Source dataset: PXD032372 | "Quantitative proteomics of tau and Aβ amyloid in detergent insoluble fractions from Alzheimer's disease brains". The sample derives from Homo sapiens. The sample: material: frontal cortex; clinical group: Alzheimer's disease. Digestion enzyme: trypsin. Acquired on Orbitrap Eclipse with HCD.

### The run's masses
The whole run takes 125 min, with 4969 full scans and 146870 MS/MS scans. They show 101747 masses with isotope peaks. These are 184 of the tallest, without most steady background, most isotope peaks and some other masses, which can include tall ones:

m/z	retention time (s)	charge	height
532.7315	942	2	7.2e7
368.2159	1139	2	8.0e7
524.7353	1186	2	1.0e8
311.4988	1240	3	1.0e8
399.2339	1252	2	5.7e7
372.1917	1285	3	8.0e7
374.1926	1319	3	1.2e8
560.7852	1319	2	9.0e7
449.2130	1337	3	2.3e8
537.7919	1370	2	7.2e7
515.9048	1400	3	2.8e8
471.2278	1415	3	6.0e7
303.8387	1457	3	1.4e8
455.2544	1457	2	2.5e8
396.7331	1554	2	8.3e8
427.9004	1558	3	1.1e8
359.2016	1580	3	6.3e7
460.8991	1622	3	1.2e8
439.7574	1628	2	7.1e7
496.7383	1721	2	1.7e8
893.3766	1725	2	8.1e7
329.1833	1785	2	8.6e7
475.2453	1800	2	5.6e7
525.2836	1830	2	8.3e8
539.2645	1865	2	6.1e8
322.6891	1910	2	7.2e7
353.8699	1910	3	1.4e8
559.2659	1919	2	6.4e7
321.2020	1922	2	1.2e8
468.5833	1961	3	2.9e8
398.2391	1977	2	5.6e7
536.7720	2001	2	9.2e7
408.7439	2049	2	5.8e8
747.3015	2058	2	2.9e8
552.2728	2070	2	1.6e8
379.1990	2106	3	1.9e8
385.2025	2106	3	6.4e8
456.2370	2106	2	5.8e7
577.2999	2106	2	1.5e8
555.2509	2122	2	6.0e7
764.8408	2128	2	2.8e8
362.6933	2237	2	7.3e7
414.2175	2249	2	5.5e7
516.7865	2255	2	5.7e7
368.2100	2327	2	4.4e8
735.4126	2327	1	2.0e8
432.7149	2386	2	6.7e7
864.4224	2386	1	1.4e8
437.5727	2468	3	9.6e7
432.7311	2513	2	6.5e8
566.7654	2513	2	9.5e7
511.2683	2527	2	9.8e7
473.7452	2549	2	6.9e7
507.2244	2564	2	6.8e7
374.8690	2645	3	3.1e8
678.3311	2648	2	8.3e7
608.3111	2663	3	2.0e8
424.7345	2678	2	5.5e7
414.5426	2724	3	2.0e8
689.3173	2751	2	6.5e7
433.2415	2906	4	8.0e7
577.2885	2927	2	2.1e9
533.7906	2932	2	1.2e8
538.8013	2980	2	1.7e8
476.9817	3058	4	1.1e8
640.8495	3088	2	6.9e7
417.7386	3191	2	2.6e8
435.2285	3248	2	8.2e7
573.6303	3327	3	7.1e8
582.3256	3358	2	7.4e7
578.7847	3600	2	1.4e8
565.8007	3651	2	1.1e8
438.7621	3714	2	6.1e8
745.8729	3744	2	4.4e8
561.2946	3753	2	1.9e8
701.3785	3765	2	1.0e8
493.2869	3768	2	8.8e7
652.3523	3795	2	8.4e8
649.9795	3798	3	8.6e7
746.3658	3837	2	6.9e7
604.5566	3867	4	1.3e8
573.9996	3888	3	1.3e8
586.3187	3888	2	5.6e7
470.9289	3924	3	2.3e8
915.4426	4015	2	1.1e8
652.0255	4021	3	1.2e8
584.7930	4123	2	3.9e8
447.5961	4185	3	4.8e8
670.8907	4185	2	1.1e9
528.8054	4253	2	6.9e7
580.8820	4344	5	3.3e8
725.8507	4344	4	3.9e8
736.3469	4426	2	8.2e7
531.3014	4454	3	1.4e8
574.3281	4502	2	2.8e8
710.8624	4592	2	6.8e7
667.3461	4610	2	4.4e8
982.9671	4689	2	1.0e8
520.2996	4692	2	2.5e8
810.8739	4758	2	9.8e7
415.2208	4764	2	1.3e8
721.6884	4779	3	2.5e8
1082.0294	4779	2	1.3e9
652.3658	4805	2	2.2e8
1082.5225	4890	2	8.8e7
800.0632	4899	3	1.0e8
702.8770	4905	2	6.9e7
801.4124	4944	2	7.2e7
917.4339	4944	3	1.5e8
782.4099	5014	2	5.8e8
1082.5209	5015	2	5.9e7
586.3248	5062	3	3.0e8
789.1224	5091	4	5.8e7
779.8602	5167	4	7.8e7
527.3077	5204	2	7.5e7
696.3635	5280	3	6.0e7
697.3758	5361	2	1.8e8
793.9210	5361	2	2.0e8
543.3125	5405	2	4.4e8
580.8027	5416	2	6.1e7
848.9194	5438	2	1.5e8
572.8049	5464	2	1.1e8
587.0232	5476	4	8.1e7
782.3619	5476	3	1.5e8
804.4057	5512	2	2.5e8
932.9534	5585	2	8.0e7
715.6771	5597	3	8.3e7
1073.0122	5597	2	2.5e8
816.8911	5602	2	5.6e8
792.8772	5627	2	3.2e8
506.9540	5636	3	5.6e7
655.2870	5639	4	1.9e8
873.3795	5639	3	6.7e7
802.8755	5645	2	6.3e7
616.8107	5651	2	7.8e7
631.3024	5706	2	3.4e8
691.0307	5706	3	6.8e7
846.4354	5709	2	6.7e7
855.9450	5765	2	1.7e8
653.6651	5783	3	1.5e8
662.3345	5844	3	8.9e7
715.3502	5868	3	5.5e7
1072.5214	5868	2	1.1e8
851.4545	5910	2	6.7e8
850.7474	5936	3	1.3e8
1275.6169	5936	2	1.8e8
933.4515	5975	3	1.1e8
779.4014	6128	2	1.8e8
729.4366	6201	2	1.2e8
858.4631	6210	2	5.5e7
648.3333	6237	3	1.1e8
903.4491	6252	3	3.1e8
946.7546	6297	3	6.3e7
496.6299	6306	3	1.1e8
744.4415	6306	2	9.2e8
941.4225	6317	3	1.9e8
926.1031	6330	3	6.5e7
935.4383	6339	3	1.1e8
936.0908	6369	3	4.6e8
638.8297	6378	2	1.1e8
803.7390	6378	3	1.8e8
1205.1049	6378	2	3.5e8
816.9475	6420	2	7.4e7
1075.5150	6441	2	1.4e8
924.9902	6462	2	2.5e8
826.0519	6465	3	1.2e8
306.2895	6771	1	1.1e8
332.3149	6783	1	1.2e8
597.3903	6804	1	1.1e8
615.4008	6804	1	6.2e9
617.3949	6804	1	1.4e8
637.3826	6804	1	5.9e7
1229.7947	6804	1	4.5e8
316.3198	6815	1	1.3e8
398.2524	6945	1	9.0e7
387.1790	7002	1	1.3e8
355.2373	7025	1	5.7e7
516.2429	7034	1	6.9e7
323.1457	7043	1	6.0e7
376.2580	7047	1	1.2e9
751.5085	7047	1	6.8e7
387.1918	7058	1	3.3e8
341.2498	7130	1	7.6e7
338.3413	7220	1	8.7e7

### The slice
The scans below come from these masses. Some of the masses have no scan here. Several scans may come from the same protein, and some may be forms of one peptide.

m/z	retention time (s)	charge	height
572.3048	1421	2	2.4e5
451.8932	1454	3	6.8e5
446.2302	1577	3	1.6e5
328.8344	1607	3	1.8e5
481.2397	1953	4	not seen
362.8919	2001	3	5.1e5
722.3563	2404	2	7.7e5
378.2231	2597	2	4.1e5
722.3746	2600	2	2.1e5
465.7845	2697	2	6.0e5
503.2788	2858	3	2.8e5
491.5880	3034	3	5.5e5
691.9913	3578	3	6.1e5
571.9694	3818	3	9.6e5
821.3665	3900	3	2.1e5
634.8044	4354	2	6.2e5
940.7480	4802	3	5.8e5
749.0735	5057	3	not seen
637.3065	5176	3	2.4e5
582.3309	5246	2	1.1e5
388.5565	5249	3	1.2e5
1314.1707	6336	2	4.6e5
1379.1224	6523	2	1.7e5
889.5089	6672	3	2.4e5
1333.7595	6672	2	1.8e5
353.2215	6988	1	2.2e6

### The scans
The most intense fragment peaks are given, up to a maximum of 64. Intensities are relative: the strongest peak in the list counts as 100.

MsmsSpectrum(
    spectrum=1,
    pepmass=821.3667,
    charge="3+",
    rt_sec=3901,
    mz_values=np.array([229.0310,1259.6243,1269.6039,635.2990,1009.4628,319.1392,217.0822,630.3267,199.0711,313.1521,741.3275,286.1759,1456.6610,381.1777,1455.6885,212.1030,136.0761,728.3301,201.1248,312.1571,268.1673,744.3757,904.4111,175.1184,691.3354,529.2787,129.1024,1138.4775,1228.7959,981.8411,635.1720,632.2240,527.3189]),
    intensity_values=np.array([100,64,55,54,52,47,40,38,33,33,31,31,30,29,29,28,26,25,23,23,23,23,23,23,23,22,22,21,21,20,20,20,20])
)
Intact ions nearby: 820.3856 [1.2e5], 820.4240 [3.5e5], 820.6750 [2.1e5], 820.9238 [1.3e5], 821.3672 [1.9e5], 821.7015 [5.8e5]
Interpreted peaks: 319.1392 = y2+ +HY; 529.2787 = y4+ +PL; 630.3267 = y5+ +T; 744.3757 = y6+ +N; 1269.6039 = y10+; 635.2990 = y10++; 1455.6885 = y12+ +GE; 728.3301 = y12++; 1009.4628 = y17++; 217.0822 = b2+ +ES; 199.0711 = b2-H2O+; 312.1571 = b3-H2O+; 201.1248 = internal-SL; 212.1030 = internal-PN; 313.1521 = internal-PNT; 136.0761 = imm. Y
Putative IDs:
* ESLDPNTSYGEPYQHNTPLHY - 90%

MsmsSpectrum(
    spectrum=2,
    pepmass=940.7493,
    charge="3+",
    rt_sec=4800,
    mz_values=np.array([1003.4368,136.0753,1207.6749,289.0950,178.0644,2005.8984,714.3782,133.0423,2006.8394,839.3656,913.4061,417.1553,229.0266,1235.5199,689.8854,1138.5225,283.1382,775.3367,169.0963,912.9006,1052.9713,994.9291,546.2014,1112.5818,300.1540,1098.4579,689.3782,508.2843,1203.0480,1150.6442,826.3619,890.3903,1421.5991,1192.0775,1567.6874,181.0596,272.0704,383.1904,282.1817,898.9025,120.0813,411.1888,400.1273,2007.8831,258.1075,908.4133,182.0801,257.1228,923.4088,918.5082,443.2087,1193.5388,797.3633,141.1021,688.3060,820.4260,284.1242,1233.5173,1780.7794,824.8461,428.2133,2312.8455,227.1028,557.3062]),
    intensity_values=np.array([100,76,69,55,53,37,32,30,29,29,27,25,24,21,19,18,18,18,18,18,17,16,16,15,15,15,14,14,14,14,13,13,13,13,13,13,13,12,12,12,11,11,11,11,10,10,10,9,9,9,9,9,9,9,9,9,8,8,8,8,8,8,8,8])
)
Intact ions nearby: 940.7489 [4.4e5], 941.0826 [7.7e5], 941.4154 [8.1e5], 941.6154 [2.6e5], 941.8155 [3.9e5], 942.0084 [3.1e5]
Interpreted peaks: 182.0801 = y1+ +Y; 908.4133 = y6+; 890.3903 = y14++; 2005.8984 = y16+ +PE; 1003.4368 = y16++; 1052.9713 = y17++ +V; 289.0950 = b2+ +C[Carbamidomethyl]Q; 417.1553 = b3+ +Q; 546.2014 = b4+ +E; 824.8461 = y12-NH3++; 994.9291 = y16-NH3++; 1193.5388 = y20-H2O++; 272.0704 = b2-NH3+; 400.1273 = b3-NH3+; 797.3633 = b7-H2O+; 1780.7794 = b16-NH3+; 133.0423 = a1+; 284.1242 = internal-PEG; 300.1540 = internal-EGL; 383.1904 = internal-VPEG; 428.2133 = internal-QEGL; 120.0813 = imm. F; 136.0753 = imm. Y
Putative IDs:
* C[Carbamidomethyl]QQEGLVPEGGVEEERDHWQQFY - 90%

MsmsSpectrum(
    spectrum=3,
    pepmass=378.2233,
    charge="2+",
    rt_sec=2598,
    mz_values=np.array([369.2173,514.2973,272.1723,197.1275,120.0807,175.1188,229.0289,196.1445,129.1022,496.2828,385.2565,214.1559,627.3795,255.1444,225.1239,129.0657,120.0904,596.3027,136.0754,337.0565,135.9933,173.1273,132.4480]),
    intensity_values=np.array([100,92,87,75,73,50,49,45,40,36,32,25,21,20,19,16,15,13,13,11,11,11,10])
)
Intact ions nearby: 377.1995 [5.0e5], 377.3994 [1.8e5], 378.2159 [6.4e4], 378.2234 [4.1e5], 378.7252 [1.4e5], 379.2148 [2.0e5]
Interpreted peaks: 175.1188 = y1+ +R; 272.1723 = y2+ +P; 385.2565 = y3+ +L; 627.3795 = y5+ +EI; 129.0657 = b2+ +GA; 255.1444 = y2-NH3+; 369.2173 = prec-H2O++
Putative IDs:
* GAEILPR - 55%
* AAVELPR - 5%
* GAIELPR - 5%
* anything else - 35%

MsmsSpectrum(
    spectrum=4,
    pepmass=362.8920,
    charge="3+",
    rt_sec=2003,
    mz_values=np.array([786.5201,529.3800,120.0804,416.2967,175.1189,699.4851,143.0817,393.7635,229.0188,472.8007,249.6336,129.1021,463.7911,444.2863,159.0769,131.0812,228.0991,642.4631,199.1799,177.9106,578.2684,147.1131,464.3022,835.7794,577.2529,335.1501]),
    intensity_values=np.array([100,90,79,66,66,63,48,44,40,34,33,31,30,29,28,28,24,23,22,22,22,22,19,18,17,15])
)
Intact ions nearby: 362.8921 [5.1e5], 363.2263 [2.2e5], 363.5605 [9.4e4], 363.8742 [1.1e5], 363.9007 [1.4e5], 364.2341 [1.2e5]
Interpreted peaks: 175.1189 = y1+ +R; 416.2967 = y3+ +LK; 529.3800 = y4+ +I; 642.4631 = y5+ +L; 699.4851 = y6+ +G; 786.5201 = y7+ +S; 393.7635 = y7++; 444.2863 = y8++ +T; 472.8007 = y9++ +G; 143.0817 = b2+ +AA; 463.7911 = y9-H2O++; 131.0812 = internal-GT-CO; 159.0769 = internal-GT
Putative IDs:
* AAGTSGLILKR - 99%

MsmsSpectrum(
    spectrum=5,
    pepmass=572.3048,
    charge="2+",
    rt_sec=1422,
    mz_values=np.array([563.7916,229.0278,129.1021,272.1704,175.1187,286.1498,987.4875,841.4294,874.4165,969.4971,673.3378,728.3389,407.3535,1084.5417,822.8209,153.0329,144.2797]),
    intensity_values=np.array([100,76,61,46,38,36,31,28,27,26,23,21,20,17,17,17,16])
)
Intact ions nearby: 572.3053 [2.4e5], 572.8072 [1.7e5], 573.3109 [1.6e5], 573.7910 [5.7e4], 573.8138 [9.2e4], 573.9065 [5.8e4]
Interpreted peaks: 175.1187 = y1+ +R; 673.3378 = y5+; 874.4165 = y7+ +SN; 987.4875 = y8+ +L; 728.3389 = b6+; 841.4294 = b7+ +I; 969.4971 = b8+ +Q; 286.1498 = y2-NH3+; 563.7916 = prec-NH3++
Putative IDs:
* RLSNPC[Carbamidomethyl]IQR - 99%

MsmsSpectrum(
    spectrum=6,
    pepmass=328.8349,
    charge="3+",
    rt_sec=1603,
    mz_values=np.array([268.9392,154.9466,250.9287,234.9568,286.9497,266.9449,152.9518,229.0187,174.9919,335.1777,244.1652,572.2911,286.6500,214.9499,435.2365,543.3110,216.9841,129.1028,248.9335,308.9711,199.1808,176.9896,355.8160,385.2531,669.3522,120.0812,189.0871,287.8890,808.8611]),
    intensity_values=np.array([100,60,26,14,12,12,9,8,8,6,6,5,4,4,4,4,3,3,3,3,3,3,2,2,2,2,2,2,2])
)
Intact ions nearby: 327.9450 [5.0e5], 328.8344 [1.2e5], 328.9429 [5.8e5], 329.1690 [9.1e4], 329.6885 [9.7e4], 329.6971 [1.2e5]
Interpreted peaks: 435.2365 = y3+ +YPR; 572.2911 = y4+ +H; 286.6500 = y4++; 669.3522 = y5+ +P; 335.1777 = y5++
Putative IDs:
* VDTPHYPR - 90%

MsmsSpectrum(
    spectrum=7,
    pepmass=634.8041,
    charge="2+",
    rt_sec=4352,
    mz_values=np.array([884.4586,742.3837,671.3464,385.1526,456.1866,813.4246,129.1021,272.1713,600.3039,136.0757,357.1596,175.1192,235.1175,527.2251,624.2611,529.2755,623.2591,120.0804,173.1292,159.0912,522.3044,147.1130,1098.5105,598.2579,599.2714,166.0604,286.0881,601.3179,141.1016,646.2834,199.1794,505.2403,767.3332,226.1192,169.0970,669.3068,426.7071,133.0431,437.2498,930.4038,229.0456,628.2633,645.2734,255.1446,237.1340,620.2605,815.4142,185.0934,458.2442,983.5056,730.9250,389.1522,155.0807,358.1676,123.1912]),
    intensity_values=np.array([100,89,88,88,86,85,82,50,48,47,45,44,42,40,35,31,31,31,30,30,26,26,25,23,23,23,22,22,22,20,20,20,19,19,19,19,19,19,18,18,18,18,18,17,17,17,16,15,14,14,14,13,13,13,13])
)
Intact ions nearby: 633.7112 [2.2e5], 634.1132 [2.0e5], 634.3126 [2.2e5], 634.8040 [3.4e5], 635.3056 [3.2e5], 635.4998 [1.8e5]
Interpreted peaks: 175.1192 = y1+ +R; 272.1713 = y2+ +P; 458.2442 = y4+ +GE; 529.2755 = y5+ +A; 600.3039 = y6+ +A; 671.3464 = y7+ +A; 742.3837 = y8+ +A; 813.4246 = y9+ +A; 884.4586 = y10+ +A; 286.0881 = b3+ +C[Pyro-carbamidomethyl]AA; 385.1526 = b4+ +V; 456.1866 = b5+ +A; 527.2251 = b6+ +A; 598.2579 = b7+ +A; 669.3068 = b8+ +A; 255.1446 = y2-NH3+; 357.1596 = a4+
Putative IDs:
* C[Pyro-carbamidomethyl]AAVAAAAAAGEPR - 70%
* anything else - 30%

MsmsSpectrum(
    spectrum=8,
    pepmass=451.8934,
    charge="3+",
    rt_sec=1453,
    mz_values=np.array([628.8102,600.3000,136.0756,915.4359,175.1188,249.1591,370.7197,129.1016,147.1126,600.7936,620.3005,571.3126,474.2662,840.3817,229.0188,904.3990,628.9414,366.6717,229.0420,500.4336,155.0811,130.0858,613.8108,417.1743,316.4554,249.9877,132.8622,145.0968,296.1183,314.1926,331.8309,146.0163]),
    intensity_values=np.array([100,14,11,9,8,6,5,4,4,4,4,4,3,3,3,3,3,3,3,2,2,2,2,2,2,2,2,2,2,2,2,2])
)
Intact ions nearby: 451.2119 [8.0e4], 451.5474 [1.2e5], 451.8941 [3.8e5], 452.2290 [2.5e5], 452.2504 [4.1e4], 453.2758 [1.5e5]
Interpreted peaks: 175.1188 = y1+ +R; 474.2662 = y4+ +GLE; 915.4359 = y8+; 600.3000 = y11++ +GAR; 628.8102 = y12++ +G; 155.0811 = b2+ +PG; 620.3005 = y12-NH3++
Putative IDs:
* PGGARPC[Carbamidomethyl]SPGLER - 99%

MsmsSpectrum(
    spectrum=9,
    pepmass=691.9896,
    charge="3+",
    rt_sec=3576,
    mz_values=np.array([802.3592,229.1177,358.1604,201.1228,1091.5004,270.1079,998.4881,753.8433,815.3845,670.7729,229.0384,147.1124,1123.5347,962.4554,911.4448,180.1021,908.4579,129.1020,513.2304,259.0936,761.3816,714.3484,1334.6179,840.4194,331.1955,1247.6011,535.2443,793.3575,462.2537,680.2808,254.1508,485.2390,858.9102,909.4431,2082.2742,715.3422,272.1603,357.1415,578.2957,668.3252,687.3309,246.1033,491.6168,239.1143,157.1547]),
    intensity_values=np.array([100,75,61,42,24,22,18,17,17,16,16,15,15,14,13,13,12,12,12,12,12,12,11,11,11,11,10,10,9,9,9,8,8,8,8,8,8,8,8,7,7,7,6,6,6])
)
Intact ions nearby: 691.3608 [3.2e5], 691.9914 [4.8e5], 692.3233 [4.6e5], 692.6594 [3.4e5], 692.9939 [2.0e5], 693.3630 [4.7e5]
Interpreted peaks: 147.1124 = y1+ +K; 462.2537 = y4+ +ESV; 714.3484 = y6+ +HD; 815.3845 = y7+ +T; 962.4554 = y8+ +F; 1091.5004 = y9+ +E; 1247.6011 = y11+ +GV; 1334.6179 = y12+ +S; 753.8433 = y14++ +GD; 802.3592 = y15++ +P; 858.9102 = y16++ +L; 229.1177 = b2+ +VE; 358.1604 = b3+ +E; 129.1020 = y1-H2O+; 793.3575 = y15-H2O++; 201.1228 = a2+; 239.1143 = internal-TH; 259.0936 = internal-EE; 270.1079 = internal-PGD; 357.1415 = internal-PGDS; 513.2304 = internal-PGDSGV
Putative IDs:
* VEELPGDSGVEFTHDESVK - 99%

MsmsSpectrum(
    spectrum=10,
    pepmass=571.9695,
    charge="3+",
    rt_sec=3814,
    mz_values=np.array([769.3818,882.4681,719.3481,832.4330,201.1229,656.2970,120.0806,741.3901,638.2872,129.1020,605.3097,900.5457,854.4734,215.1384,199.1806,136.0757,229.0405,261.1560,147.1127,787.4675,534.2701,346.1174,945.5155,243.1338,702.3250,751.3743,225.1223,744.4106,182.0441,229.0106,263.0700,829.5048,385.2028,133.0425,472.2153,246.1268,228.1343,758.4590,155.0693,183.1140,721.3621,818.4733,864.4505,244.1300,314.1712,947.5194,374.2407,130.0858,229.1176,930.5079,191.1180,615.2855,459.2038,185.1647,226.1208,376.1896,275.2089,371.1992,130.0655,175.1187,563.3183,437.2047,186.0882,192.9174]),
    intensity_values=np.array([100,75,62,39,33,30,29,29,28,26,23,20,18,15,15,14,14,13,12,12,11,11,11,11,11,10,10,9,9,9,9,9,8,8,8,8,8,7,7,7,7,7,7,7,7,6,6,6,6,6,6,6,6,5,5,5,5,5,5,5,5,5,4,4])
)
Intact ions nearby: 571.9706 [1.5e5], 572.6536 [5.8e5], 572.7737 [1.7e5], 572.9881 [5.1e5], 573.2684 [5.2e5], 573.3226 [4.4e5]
Interpreted peaks: 147.1127 = y1+ +K; 261.1560 = y2+ +N; 374.2407 = y3+ +L; 534.2701 = y4+ +C[Carbamidomethyl]; 605.3097 = y5+ +A; 719.3481 = y6+ +N; 832.4330 = y7+ +I; 945.5155 = y8+ +L; 472.2153 = b4+; 656.2970 = b6+ +PS; 769.3818 = b7+ +L; 882.4681 = b8+ +L; 129.1020 = y1-H2O+; 130.0858 = y1-NH3+; 244.1300 = y2-NH3+; 702.3250 = y6-NH3+; 638.2872 = b6-H2O+; 751.3743 = b7-H2O+; 376.1896 = b7-H2O++; 864.4505 = b8-H2O+; 741.3901 = a7+; 854.4734 = a8+; 183.1140 = internal-SL-H2O; 186.0882 = internal-NA; 201.1229 = internal-SL; 228.1343 = internal-IN; 346.1174 = internal-NAC[Carbamidomethyl]; 459.2038 = internal-INAC[Carbamidomethyl]; 133.0425 = imm. C(cam)
Putative IDs:
* EARDPSLLINAC[Carbamidomethyl]LNK - 99%

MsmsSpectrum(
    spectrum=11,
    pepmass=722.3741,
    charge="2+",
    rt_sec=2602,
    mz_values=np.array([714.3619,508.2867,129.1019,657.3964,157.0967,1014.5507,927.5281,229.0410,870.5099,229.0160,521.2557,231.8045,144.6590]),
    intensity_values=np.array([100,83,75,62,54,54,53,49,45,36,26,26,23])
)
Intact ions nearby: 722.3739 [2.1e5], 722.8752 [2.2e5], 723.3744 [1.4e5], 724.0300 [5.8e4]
Interpreted peaks: 657.3964 = y7+; 870.5099 = y10+ +GGV; 927.5281 = y11+ +G; 1014.5507 = y12+ +S; 157.0967 = b2+ +GV; 129.1019 = a2+
Putative IDs:
* GVASDSGGGVSPALAAK - 90%

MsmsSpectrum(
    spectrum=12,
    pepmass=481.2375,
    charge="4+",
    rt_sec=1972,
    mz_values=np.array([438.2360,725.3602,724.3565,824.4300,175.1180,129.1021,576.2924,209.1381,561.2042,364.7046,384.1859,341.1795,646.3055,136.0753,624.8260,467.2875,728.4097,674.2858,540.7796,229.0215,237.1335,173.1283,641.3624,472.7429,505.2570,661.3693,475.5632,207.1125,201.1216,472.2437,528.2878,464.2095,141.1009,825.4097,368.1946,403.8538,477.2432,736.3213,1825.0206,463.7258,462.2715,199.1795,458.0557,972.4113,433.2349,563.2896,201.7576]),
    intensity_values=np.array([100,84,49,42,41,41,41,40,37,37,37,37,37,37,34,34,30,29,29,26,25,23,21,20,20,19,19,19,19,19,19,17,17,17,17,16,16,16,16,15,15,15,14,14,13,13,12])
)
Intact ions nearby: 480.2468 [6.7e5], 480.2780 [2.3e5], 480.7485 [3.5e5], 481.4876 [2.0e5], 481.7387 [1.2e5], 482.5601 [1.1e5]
Interpreted peaks: 175.1180 = y1+ +R; 528.2878 = y4+ +QQP; 641.3624 = y5+ +L; 433.2349 = y7++ +SH; 505.2570 = y9++ +GS; 540.7796 = y10++ +A; 576.2924 = y11++ +A; 624.8260 = y12++ +P; 561.2042 = b4+; 674.2858 = b5+ +L; 384.1859 = internal-PAAGS
Putative IDs:
* ERDC[Carbamidomethyl]LPAAGSSHLQQPR - 99%

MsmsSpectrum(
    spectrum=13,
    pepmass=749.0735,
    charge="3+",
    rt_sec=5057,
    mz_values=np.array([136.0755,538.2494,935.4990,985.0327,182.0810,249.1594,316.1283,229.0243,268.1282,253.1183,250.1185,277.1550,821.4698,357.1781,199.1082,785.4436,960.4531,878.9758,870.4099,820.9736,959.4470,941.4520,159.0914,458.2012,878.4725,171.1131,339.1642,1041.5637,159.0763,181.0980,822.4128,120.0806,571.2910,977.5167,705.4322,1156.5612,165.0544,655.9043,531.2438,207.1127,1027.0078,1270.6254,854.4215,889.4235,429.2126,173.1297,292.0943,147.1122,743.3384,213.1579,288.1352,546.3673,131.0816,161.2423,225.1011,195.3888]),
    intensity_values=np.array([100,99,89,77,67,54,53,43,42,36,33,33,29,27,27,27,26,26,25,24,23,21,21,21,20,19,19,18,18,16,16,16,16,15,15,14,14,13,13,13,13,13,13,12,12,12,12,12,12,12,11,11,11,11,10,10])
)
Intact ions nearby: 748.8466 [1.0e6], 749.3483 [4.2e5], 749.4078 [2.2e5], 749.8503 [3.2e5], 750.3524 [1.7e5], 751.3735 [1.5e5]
Interpreted peaks: 655.9043 = y13++; 705.4322 = y14++ +V; 785.4436 = y15++ +C[Carbamidomethyl]; 820.9736 = y16++ +A; 878.4725 = y17++ +D; 935.4990 = y18++ +N; 985.0327 = y19++ +V; 1041.5637 = y20++ +L; 277.1550 = b2+ +YL; 249.1594 = a2+; 136.0755 = imm. Y; 821.4698 = y16++ M+1; 878.9758 = y17++ M+1
Putative IDs:
* YLVNDAC[Carbamidomethyl]VLAGRPLVSASALR - 90%

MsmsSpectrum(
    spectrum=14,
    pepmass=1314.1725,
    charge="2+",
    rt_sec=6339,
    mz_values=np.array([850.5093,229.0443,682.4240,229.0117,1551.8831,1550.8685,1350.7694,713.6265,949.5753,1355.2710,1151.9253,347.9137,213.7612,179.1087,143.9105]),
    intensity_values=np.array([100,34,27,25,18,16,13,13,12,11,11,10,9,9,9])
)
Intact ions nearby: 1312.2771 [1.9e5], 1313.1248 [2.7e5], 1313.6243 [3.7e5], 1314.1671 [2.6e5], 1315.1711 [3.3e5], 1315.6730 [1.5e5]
Interpreted peaks: 682.4240 = y6+; 850.5093 = y8+ +PA; 949.5753 = y9+ +V; 1350.7694 = y12+ +C[Carbamidomethyl]QL; 1550.8685 = y14+ +SL; 1551.8831 = y14+ M+1
Putative IDs:
* LAC[Carbamidomethyl]C[Carbamidomethyl]SLDGSISLC[Carbamidomethyl]QLVPAPPTVLR - 60%
* anything else - 40%

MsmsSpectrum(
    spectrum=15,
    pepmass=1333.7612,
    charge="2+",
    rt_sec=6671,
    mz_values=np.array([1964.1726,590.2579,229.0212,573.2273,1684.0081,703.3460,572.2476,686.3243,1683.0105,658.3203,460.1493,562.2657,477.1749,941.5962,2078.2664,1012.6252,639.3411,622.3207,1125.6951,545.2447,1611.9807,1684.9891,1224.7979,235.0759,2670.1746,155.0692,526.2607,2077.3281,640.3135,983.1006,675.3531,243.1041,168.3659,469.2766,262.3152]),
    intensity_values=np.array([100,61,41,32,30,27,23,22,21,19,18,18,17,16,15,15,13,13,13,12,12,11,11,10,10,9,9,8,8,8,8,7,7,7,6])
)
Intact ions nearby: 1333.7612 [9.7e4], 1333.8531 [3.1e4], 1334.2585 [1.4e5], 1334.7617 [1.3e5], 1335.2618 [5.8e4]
Interpreted peaks: 941.5962 = y9+; 1012.6252 = y10+ +A; 1224.7979 = y12+ +VI; 1611.9807 = y16+; 1683.0105 = y17+ +A; 1964.1726 = y20+ +PAI; 235.0759 = b2+ +SM[Oxidation]; 477.1749 = b5+ +AGN; 590.2579 = b6+ +I; 703.3460 = b7+ +I; 460.1493 = b5-NH3+; 526.2607 = b6-CH4SO+; 572.2476 = b6-H2O+; 573.2273 = b6-NH3+; 686.3243 = b7-NH3+; 562.2657 = a6+; 675.3531 = a7+; 1684.0081 = y17+ M+1
Putative IDs:
* SM[Oxidation]AGNIIPAIATTNAVIAGLIVLEGLK - 90%

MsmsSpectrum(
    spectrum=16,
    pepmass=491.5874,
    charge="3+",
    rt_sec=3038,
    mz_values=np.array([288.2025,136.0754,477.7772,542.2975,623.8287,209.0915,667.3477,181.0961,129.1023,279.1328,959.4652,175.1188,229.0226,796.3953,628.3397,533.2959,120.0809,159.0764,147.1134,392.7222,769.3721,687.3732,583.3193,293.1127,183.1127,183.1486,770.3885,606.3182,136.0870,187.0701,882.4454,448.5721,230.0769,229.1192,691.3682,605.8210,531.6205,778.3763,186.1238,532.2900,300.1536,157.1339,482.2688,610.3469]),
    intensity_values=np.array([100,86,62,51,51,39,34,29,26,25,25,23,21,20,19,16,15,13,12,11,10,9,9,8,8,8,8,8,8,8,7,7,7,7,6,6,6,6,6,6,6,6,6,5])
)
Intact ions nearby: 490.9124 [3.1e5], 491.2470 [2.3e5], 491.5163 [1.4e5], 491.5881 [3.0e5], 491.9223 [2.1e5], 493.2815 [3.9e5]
Interpreted peaks: 175.1188 = y1+ +R; 288.2025 = y2+ +L; 628.3397 = y5+ +PQD; 392.7222 = y6++ +R; 477.7772 = y8++ +GL; 542.2975 = y9++ +E; 623.8287 = y10++ +Y; 448.5721 = y11+++ +P; 533.2959 = y9-H2O++; 209.0915 = b2-H2O+; 159.0764 = internal-EG-CO; 187.0701 = internal-EG; 229.1192 = internal-DL; 293.1127 = internal-YE; 300.1536 = internal-EGL; 136.0754 = imm. Y
Putative IDs:
* EPYEGLRPQDLR - 99%

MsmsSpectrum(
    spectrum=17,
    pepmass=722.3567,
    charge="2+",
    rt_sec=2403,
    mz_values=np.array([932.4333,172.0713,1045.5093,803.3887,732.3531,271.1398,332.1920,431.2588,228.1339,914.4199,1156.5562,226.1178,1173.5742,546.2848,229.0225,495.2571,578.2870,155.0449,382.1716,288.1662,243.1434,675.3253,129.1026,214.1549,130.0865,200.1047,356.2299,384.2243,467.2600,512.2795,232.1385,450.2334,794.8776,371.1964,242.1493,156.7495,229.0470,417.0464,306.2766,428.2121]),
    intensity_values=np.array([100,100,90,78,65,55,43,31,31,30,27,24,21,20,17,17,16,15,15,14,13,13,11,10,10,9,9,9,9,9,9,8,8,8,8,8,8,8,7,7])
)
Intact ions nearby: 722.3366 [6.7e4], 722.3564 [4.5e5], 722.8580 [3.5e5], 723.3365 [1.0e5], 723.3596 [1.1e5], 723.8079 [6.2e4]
Interpreted peaks: 332.1920 = y3+ +GQK; 431.2588 = y4+ +V; 546.2848 = y5+ +D; 675.3253 = y6+ +E; 732.3531 = y7+ +G; 803.3887 = y8+ +A; 932.4333 = y9+ +E; 1045.5093 = y10+ +L; 1173.5742 = y11+ +Q; 172.0713 = b2+ +GN; 271.1398 = b3+ +V; 512.2795 = b5+ +QL; 129.1026 = y1-H2O+; 130.0865 = y1-NH3+; 914.4199 = y9-H2O+; 1156.5562 = y11-NH3+; 578.2870 = y11-H2O++; 155.0449 = b2-NH3+; 382.1716 = b4-NH3+; 495.2571 = b5-NH3+; 243.1434 = a3+; 214.1549 = internal-QL-CO; 228.1339 = internal-VQ; 242.1493 = internal-QL
Putative IDs:
* GNVQLEAGEDVGQK - 99%

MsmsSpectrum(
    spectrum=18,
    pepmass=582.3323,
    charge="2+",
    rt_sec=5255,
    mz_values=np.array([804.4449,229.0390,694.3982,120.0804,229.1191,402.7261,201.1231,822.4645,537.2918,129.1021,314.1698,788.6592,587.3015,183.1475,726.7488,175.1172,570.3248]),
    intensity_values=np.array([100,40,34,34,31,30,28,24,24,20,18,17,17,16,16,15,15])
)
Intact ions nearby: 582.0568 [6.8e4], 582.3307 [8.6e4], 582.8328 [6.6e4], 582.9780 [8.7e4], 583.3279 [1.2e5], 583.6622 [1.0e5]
Interpreted peaks: 175.1172 = y1+ +R; 694.3982 = y5+; 822.4645 = y6+ +Q; 229.1191 = b2+ +DL; 201.1231 = a2+; 120.0804 = imm. F
Putative IDs:
* DLLQFFKPR - 85%
* anything else - 15%

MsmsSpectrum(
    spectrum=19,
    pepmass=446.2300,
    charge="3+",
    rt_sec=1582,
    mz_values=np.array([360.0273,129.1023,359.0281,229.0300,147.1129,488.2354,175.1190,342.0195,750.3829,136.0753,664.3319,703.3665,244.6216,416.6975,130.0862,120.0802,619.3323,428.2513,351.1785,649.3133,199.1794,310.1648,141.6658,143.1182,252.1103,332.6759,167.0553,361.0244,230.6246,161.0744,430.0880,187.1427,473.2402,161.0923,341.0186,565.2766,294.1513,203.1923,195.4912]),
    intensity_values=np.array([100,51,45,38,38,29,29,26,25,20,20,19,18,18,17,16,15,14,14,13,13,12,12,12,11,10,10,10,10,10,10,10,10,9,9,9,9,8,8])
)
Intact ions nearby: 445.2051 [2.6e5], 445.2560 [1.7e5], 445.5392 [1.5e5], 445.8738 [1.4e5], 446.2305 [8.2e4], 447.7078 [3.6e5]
Interpreted peaks: 147.1129 = y1+ +K; 619.3323 = y6+; 750.3829 = y7+ +M; 252.1103 = b2+ +HN; 351.1785 = b3+ +V; 488.2354 = b4+ +H; 244.6216 = b4++; 294.1513 = b5++ +V; 416.6975 = b7++ +MN; 473.2402 = b8++ +I; 129.1023 = y1-H2O+; 130.0862 = y1-NH3+
Putative IDs:
* HNVHVMNISTGK - 99%

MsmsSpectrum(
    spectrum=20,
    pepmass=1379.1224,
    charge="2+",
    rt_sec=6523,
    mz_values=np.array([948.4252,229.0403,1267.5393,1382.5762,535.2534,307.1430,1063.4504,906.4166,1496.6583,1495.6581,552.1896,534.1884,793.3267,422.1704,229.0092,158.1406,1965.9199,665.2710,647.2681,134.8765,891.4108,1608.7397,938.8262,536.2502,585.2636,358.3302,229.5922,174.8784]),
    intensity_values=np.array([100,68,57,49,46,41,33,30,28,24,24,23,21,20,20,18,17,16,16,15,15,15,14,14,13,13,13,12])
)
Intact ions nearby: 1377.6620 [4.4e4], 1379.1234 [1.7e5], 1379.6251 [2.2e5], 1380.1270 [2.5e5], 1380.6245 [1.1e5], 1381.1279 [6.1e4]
Interpreted peaks: 307.1430 = y2+ +C[Carbamidomethyl]K; 422.1704 = y3+ +D; 535.2534 = y4+ +L; 891.4108 = y7+ +PC[Carbamidomethyl]V; 948.4252 = y8+ +G; 1063.4504 = y9+ +D; 1267.5393 = y11+ +GF; 1382.5762 = y12+ +D; 1495.6581 = y13+ +L; 1608.7397 = y14+ +L; 552.1896 = b5+; 665.2710 = b6+ +L; 793.3267 = b7+ +Q; 906.4166 = b8+ +L; 534.1884 = b5-H2O+; 647.2681 = b6-H2O+; 1496.6583 = y13+ M+1
Putative IDs:
* DGESYLQLQDLLDGFDGPC[Carbamidomethyl]VLDC[Carbamidomethyl]K - 99%

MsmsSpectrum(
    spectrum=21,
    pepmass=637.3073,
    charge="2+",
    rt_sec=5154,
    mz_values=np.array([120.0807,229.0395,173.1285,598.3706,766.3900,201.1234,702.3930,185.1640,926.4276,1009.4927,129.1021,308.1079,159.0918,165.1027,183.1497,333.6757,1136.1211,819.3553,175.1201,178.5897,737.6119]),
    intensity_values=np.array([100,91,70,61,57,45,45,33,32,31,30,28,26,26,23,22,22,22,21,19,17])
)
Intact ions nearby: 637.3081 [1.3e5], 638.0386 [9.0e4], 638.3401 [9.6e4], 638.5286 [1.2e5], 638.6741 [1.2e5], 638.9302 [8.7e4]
Interpreted peaks: 175.1201 = y1+ +R; 766.3900 = y6+; 926.4276 = y7+ +C[Carbamidomethyl]; 201.1234 = b2+ +SI; 702.3930 = y6-CH4SO+; 1009.4927 = y8-CH4SO+; 173.1285 = a2+; 120.0807 = imm. F
Putative IDs:
* SIFC[Carbamidomethyl]PLM[Oxidation]SFR - 80%
* anything else - 20%

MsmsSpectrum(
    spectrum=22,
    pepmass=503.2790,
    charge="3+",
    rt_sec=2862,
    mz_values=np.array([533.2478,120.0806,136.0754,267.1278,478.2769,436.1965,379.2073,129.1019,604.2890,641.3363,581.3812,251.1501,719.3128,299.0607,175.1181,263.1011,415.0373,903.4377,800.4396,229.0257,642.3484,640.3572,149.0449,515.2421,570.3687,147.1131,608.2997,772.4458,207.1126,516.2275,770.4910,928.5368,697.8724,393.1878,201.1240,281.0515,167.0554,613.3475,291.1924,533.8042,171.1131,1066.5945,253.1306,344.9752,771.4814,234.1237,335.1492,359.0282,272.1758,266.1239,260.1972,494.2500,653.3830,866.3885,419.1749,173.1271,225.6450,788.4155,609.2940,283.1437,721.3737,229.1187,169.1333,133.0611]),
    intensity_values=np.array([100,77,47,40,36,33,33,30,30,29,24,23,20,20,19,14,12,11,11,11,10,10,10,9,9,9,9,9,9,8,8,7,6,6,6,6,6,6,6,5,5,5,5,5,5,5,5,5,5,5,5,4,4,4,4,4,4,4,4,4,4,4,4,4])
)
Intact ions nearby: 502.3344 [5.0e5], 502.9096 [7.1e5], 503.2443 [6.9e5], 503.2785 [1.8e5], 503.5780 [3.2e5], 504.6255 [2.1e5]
Interpreted peaks: 147.1131 = y1+ +K; 260.1972 = y2+ +I; 1066.5945 = y9+; 533.8042 = y9++; 640.3572 = y11++ +NV; 697.8724 = y12++ +D; 229.1187 = b2+ +LD; 129.1019 = y1-H2O+; 201.1240 = a2+
Putative IDs:
* LDNVLLDRDGHIK - 90%
Likely also present: LHQVYFDAPTC[Carbamidomethyl]R [z=3] - 175.1181 = y1+; 251.1501 = b2+; 335.1492 = y2+; 379.2073 = b3+; 436.1965 = y3+; 478.2769 = b4+; 533.2478 = y4+; 604.2890 = y5+; 641.3363 = b5+; 719.3128 = y6+; 866.3885 = y7+; 903.4377 = b7+

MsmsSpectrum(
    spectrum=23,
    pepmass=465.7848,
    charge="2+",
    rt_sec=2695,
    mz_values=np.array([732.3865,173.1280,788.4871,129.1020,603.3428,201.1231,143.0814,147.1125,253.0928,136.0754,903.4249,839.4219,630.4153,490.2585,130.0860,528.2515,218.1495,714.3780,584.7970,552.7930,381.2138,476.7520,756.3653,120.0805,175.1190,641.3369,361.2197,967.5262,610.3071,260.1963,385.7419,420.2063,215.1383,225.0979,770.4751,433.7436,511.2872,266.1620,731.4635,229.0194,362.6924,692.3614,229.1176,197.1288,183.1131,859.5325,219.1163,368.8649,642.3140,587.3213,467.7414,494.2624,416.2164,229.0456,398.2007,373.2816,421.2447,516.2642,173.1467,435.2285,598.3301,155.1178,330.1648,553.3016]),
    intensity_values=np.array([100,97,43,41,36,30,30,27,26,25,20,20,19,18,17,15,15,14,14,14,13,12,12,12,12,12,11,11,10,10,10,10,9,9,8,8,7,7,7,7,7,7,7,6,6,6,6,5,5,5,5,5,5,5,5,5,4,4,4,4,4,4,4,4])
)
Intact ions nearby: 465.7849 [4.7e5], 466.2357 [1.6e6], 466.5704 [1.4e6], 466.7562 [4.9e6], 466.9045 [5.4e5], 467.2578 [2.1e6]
Compared with scan 4, this peptide measures about 156.10 Da lighter. Recurring here: scan 4's b2+. Shifted by that mass: scan 4's y3+ to 260.1963 (y2+ here), y4+ to 373.2816 (y3+ here), y7+ to 630.4153 (y6+ here).
Interpreted peaks: 147.1125 = y1+ +K; 260.1963 = y2+ +L; 373.2816 = y3+ +I; 630.4153 = y6+ +SGL; 731.4635 = y7+ +T; 788.4871 = y8+ +G; 859.5325 = y9+ +A; 143.0814 = b2+ +AA; 129.1020 = y1-H2O+; 130.0860 = y1-NH3+; 770.4751 = y8-H2O+; 385.7419 = y8-H2O++
Putative IDs:
* AAGTSGLILK - 99%
Likely also present: LDHKFDLM[Oxidation]YAK [z=3] - 218.1495 = y2+; 229.1176 = b2+; 381.2138 = y3+; 528.2515 = y4+; 641.3369 = b5+; 756.3653 = b6+; 903.4249 = y7+

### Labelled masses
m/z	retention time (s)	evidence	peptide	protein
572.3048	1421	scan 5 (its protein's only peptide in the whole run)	RLSNPC[Carbamidomethyl]IQR	PLEKHA1 (rests on one peptide)
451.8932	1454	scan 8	PGGARPC[Carbamidomethyl]SPGLER	ITPKA
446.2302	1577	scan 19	HNVHVMNISTGK	WDR13
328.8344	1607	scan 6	VDTPHYPR	PRKCD
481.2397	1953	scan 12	ERDC[Carbamidomethyl]LPAAGSSHLQQPR	ITPKA
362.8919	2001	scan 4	AAGTSGLILKR	ITPKA
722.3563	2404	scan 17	GNVQLEAGEDVGQK	ITPKA
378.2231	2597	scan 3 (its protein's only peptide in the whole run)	GAEILPR (uncertain)	MYO6, if the peptide is right (rests on one peptide)
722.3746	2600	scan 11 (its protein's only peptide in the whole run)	GVASDSGGGVSPALAAK	FMN2 (rests on one peptide)
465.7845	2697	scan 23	AAGTSGLILK	ITPKA
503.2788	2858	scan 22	LDNVLLDRDGHIK	PRKCD
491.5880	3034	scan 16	EPYEGLRPQDLR	ANKIB1
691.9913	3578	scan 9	VEELPGDSGVEFTHDESVK	FBXO2
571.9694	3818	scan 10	EARDPSLLINAC[Carbamidomethyl]LNK	WDR13
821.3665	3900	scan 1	ESLDPNTSYGEPYQHNTPLHY	ANKIB1
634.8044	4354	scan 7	C[Pyro-carbamidomethyl]AAVAAAAAAGEPR (uncertain)	ITPKA, if the peptide is right
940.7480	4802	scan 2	C[Carbamidomethyl]QQEGLVPEGGVEEERDHWQQFY	FBXO2
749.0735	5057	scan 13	YLVNDAC[Carbamidomethyl]VLAGRPLVSASALR	MOCS3
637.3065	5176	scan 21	SIFC[Carbamidomethyl]PLM[Oxidation]SFR (uncertain)	WDR13, if the peptide is right
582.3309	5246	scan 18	DLLQFFKPR	USP7
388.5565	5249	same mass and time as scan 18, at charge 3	DLLQFFKPR	USP7
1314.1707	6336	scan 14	LAC[Carbamidomethyl]C[Carbamidomethyl]SLDGSISLC[Carbamidomethyl]QLVPAPPTVLR (uncertain)	WDR13, if the peptide is right
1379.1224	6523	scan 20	DGESYLQLQDLLDGFDGPC[Carbamidomethyl]VLDC[Carbamidomethyl]K	ITPKA
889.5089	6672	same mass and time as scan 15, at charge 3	SM[Oxidation]AGNIIPAIATTNAVIAGLIVLEGLK	UBA2
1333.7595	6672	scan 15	SM[Oxidation]AGNIIPAIATTNAVIAGLIVLEGLK	UBA2
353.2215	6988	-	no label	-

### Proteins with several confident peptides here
- Scans 1 and 16: 2 peptides of Ankyrin repeat and IBR domain-containing protein 1 (ANKIB1, Q9P2G1). These scans cover residues 32-52 and 223-234 of its 1089 residues.
- Scans 2 and 9: 2 peptides of F-box only protein 2 (FBXO2, Q9UK22). These scans cover residues 92-114 and 148-166 of its 296 residues.
- Scans 4, 8, 12, 17, 20 and 23: 6 peptides of Inositol-trisphosphate 3-kinase A (ITPKA, P23677). These scans cover residues 13-25, 102-118, 151-164, 200-210 and 241-264 of its 461 residues. Scan 7 may belong here too.
- Scans 6 and 22: 2 peptides of Protein kinase C delta type (PRKCD, Q05655). These scans cover residues 476-488 and 562-569 of its 676 residues.
- Scans 10 and 19: 2 peptides of WD repeat-containing protein 13 (WDR13, Q9H1Z4). These scans cover residues 283-294 and 366-380 of its 485 residues. Scans 14 and 21 may belong here too.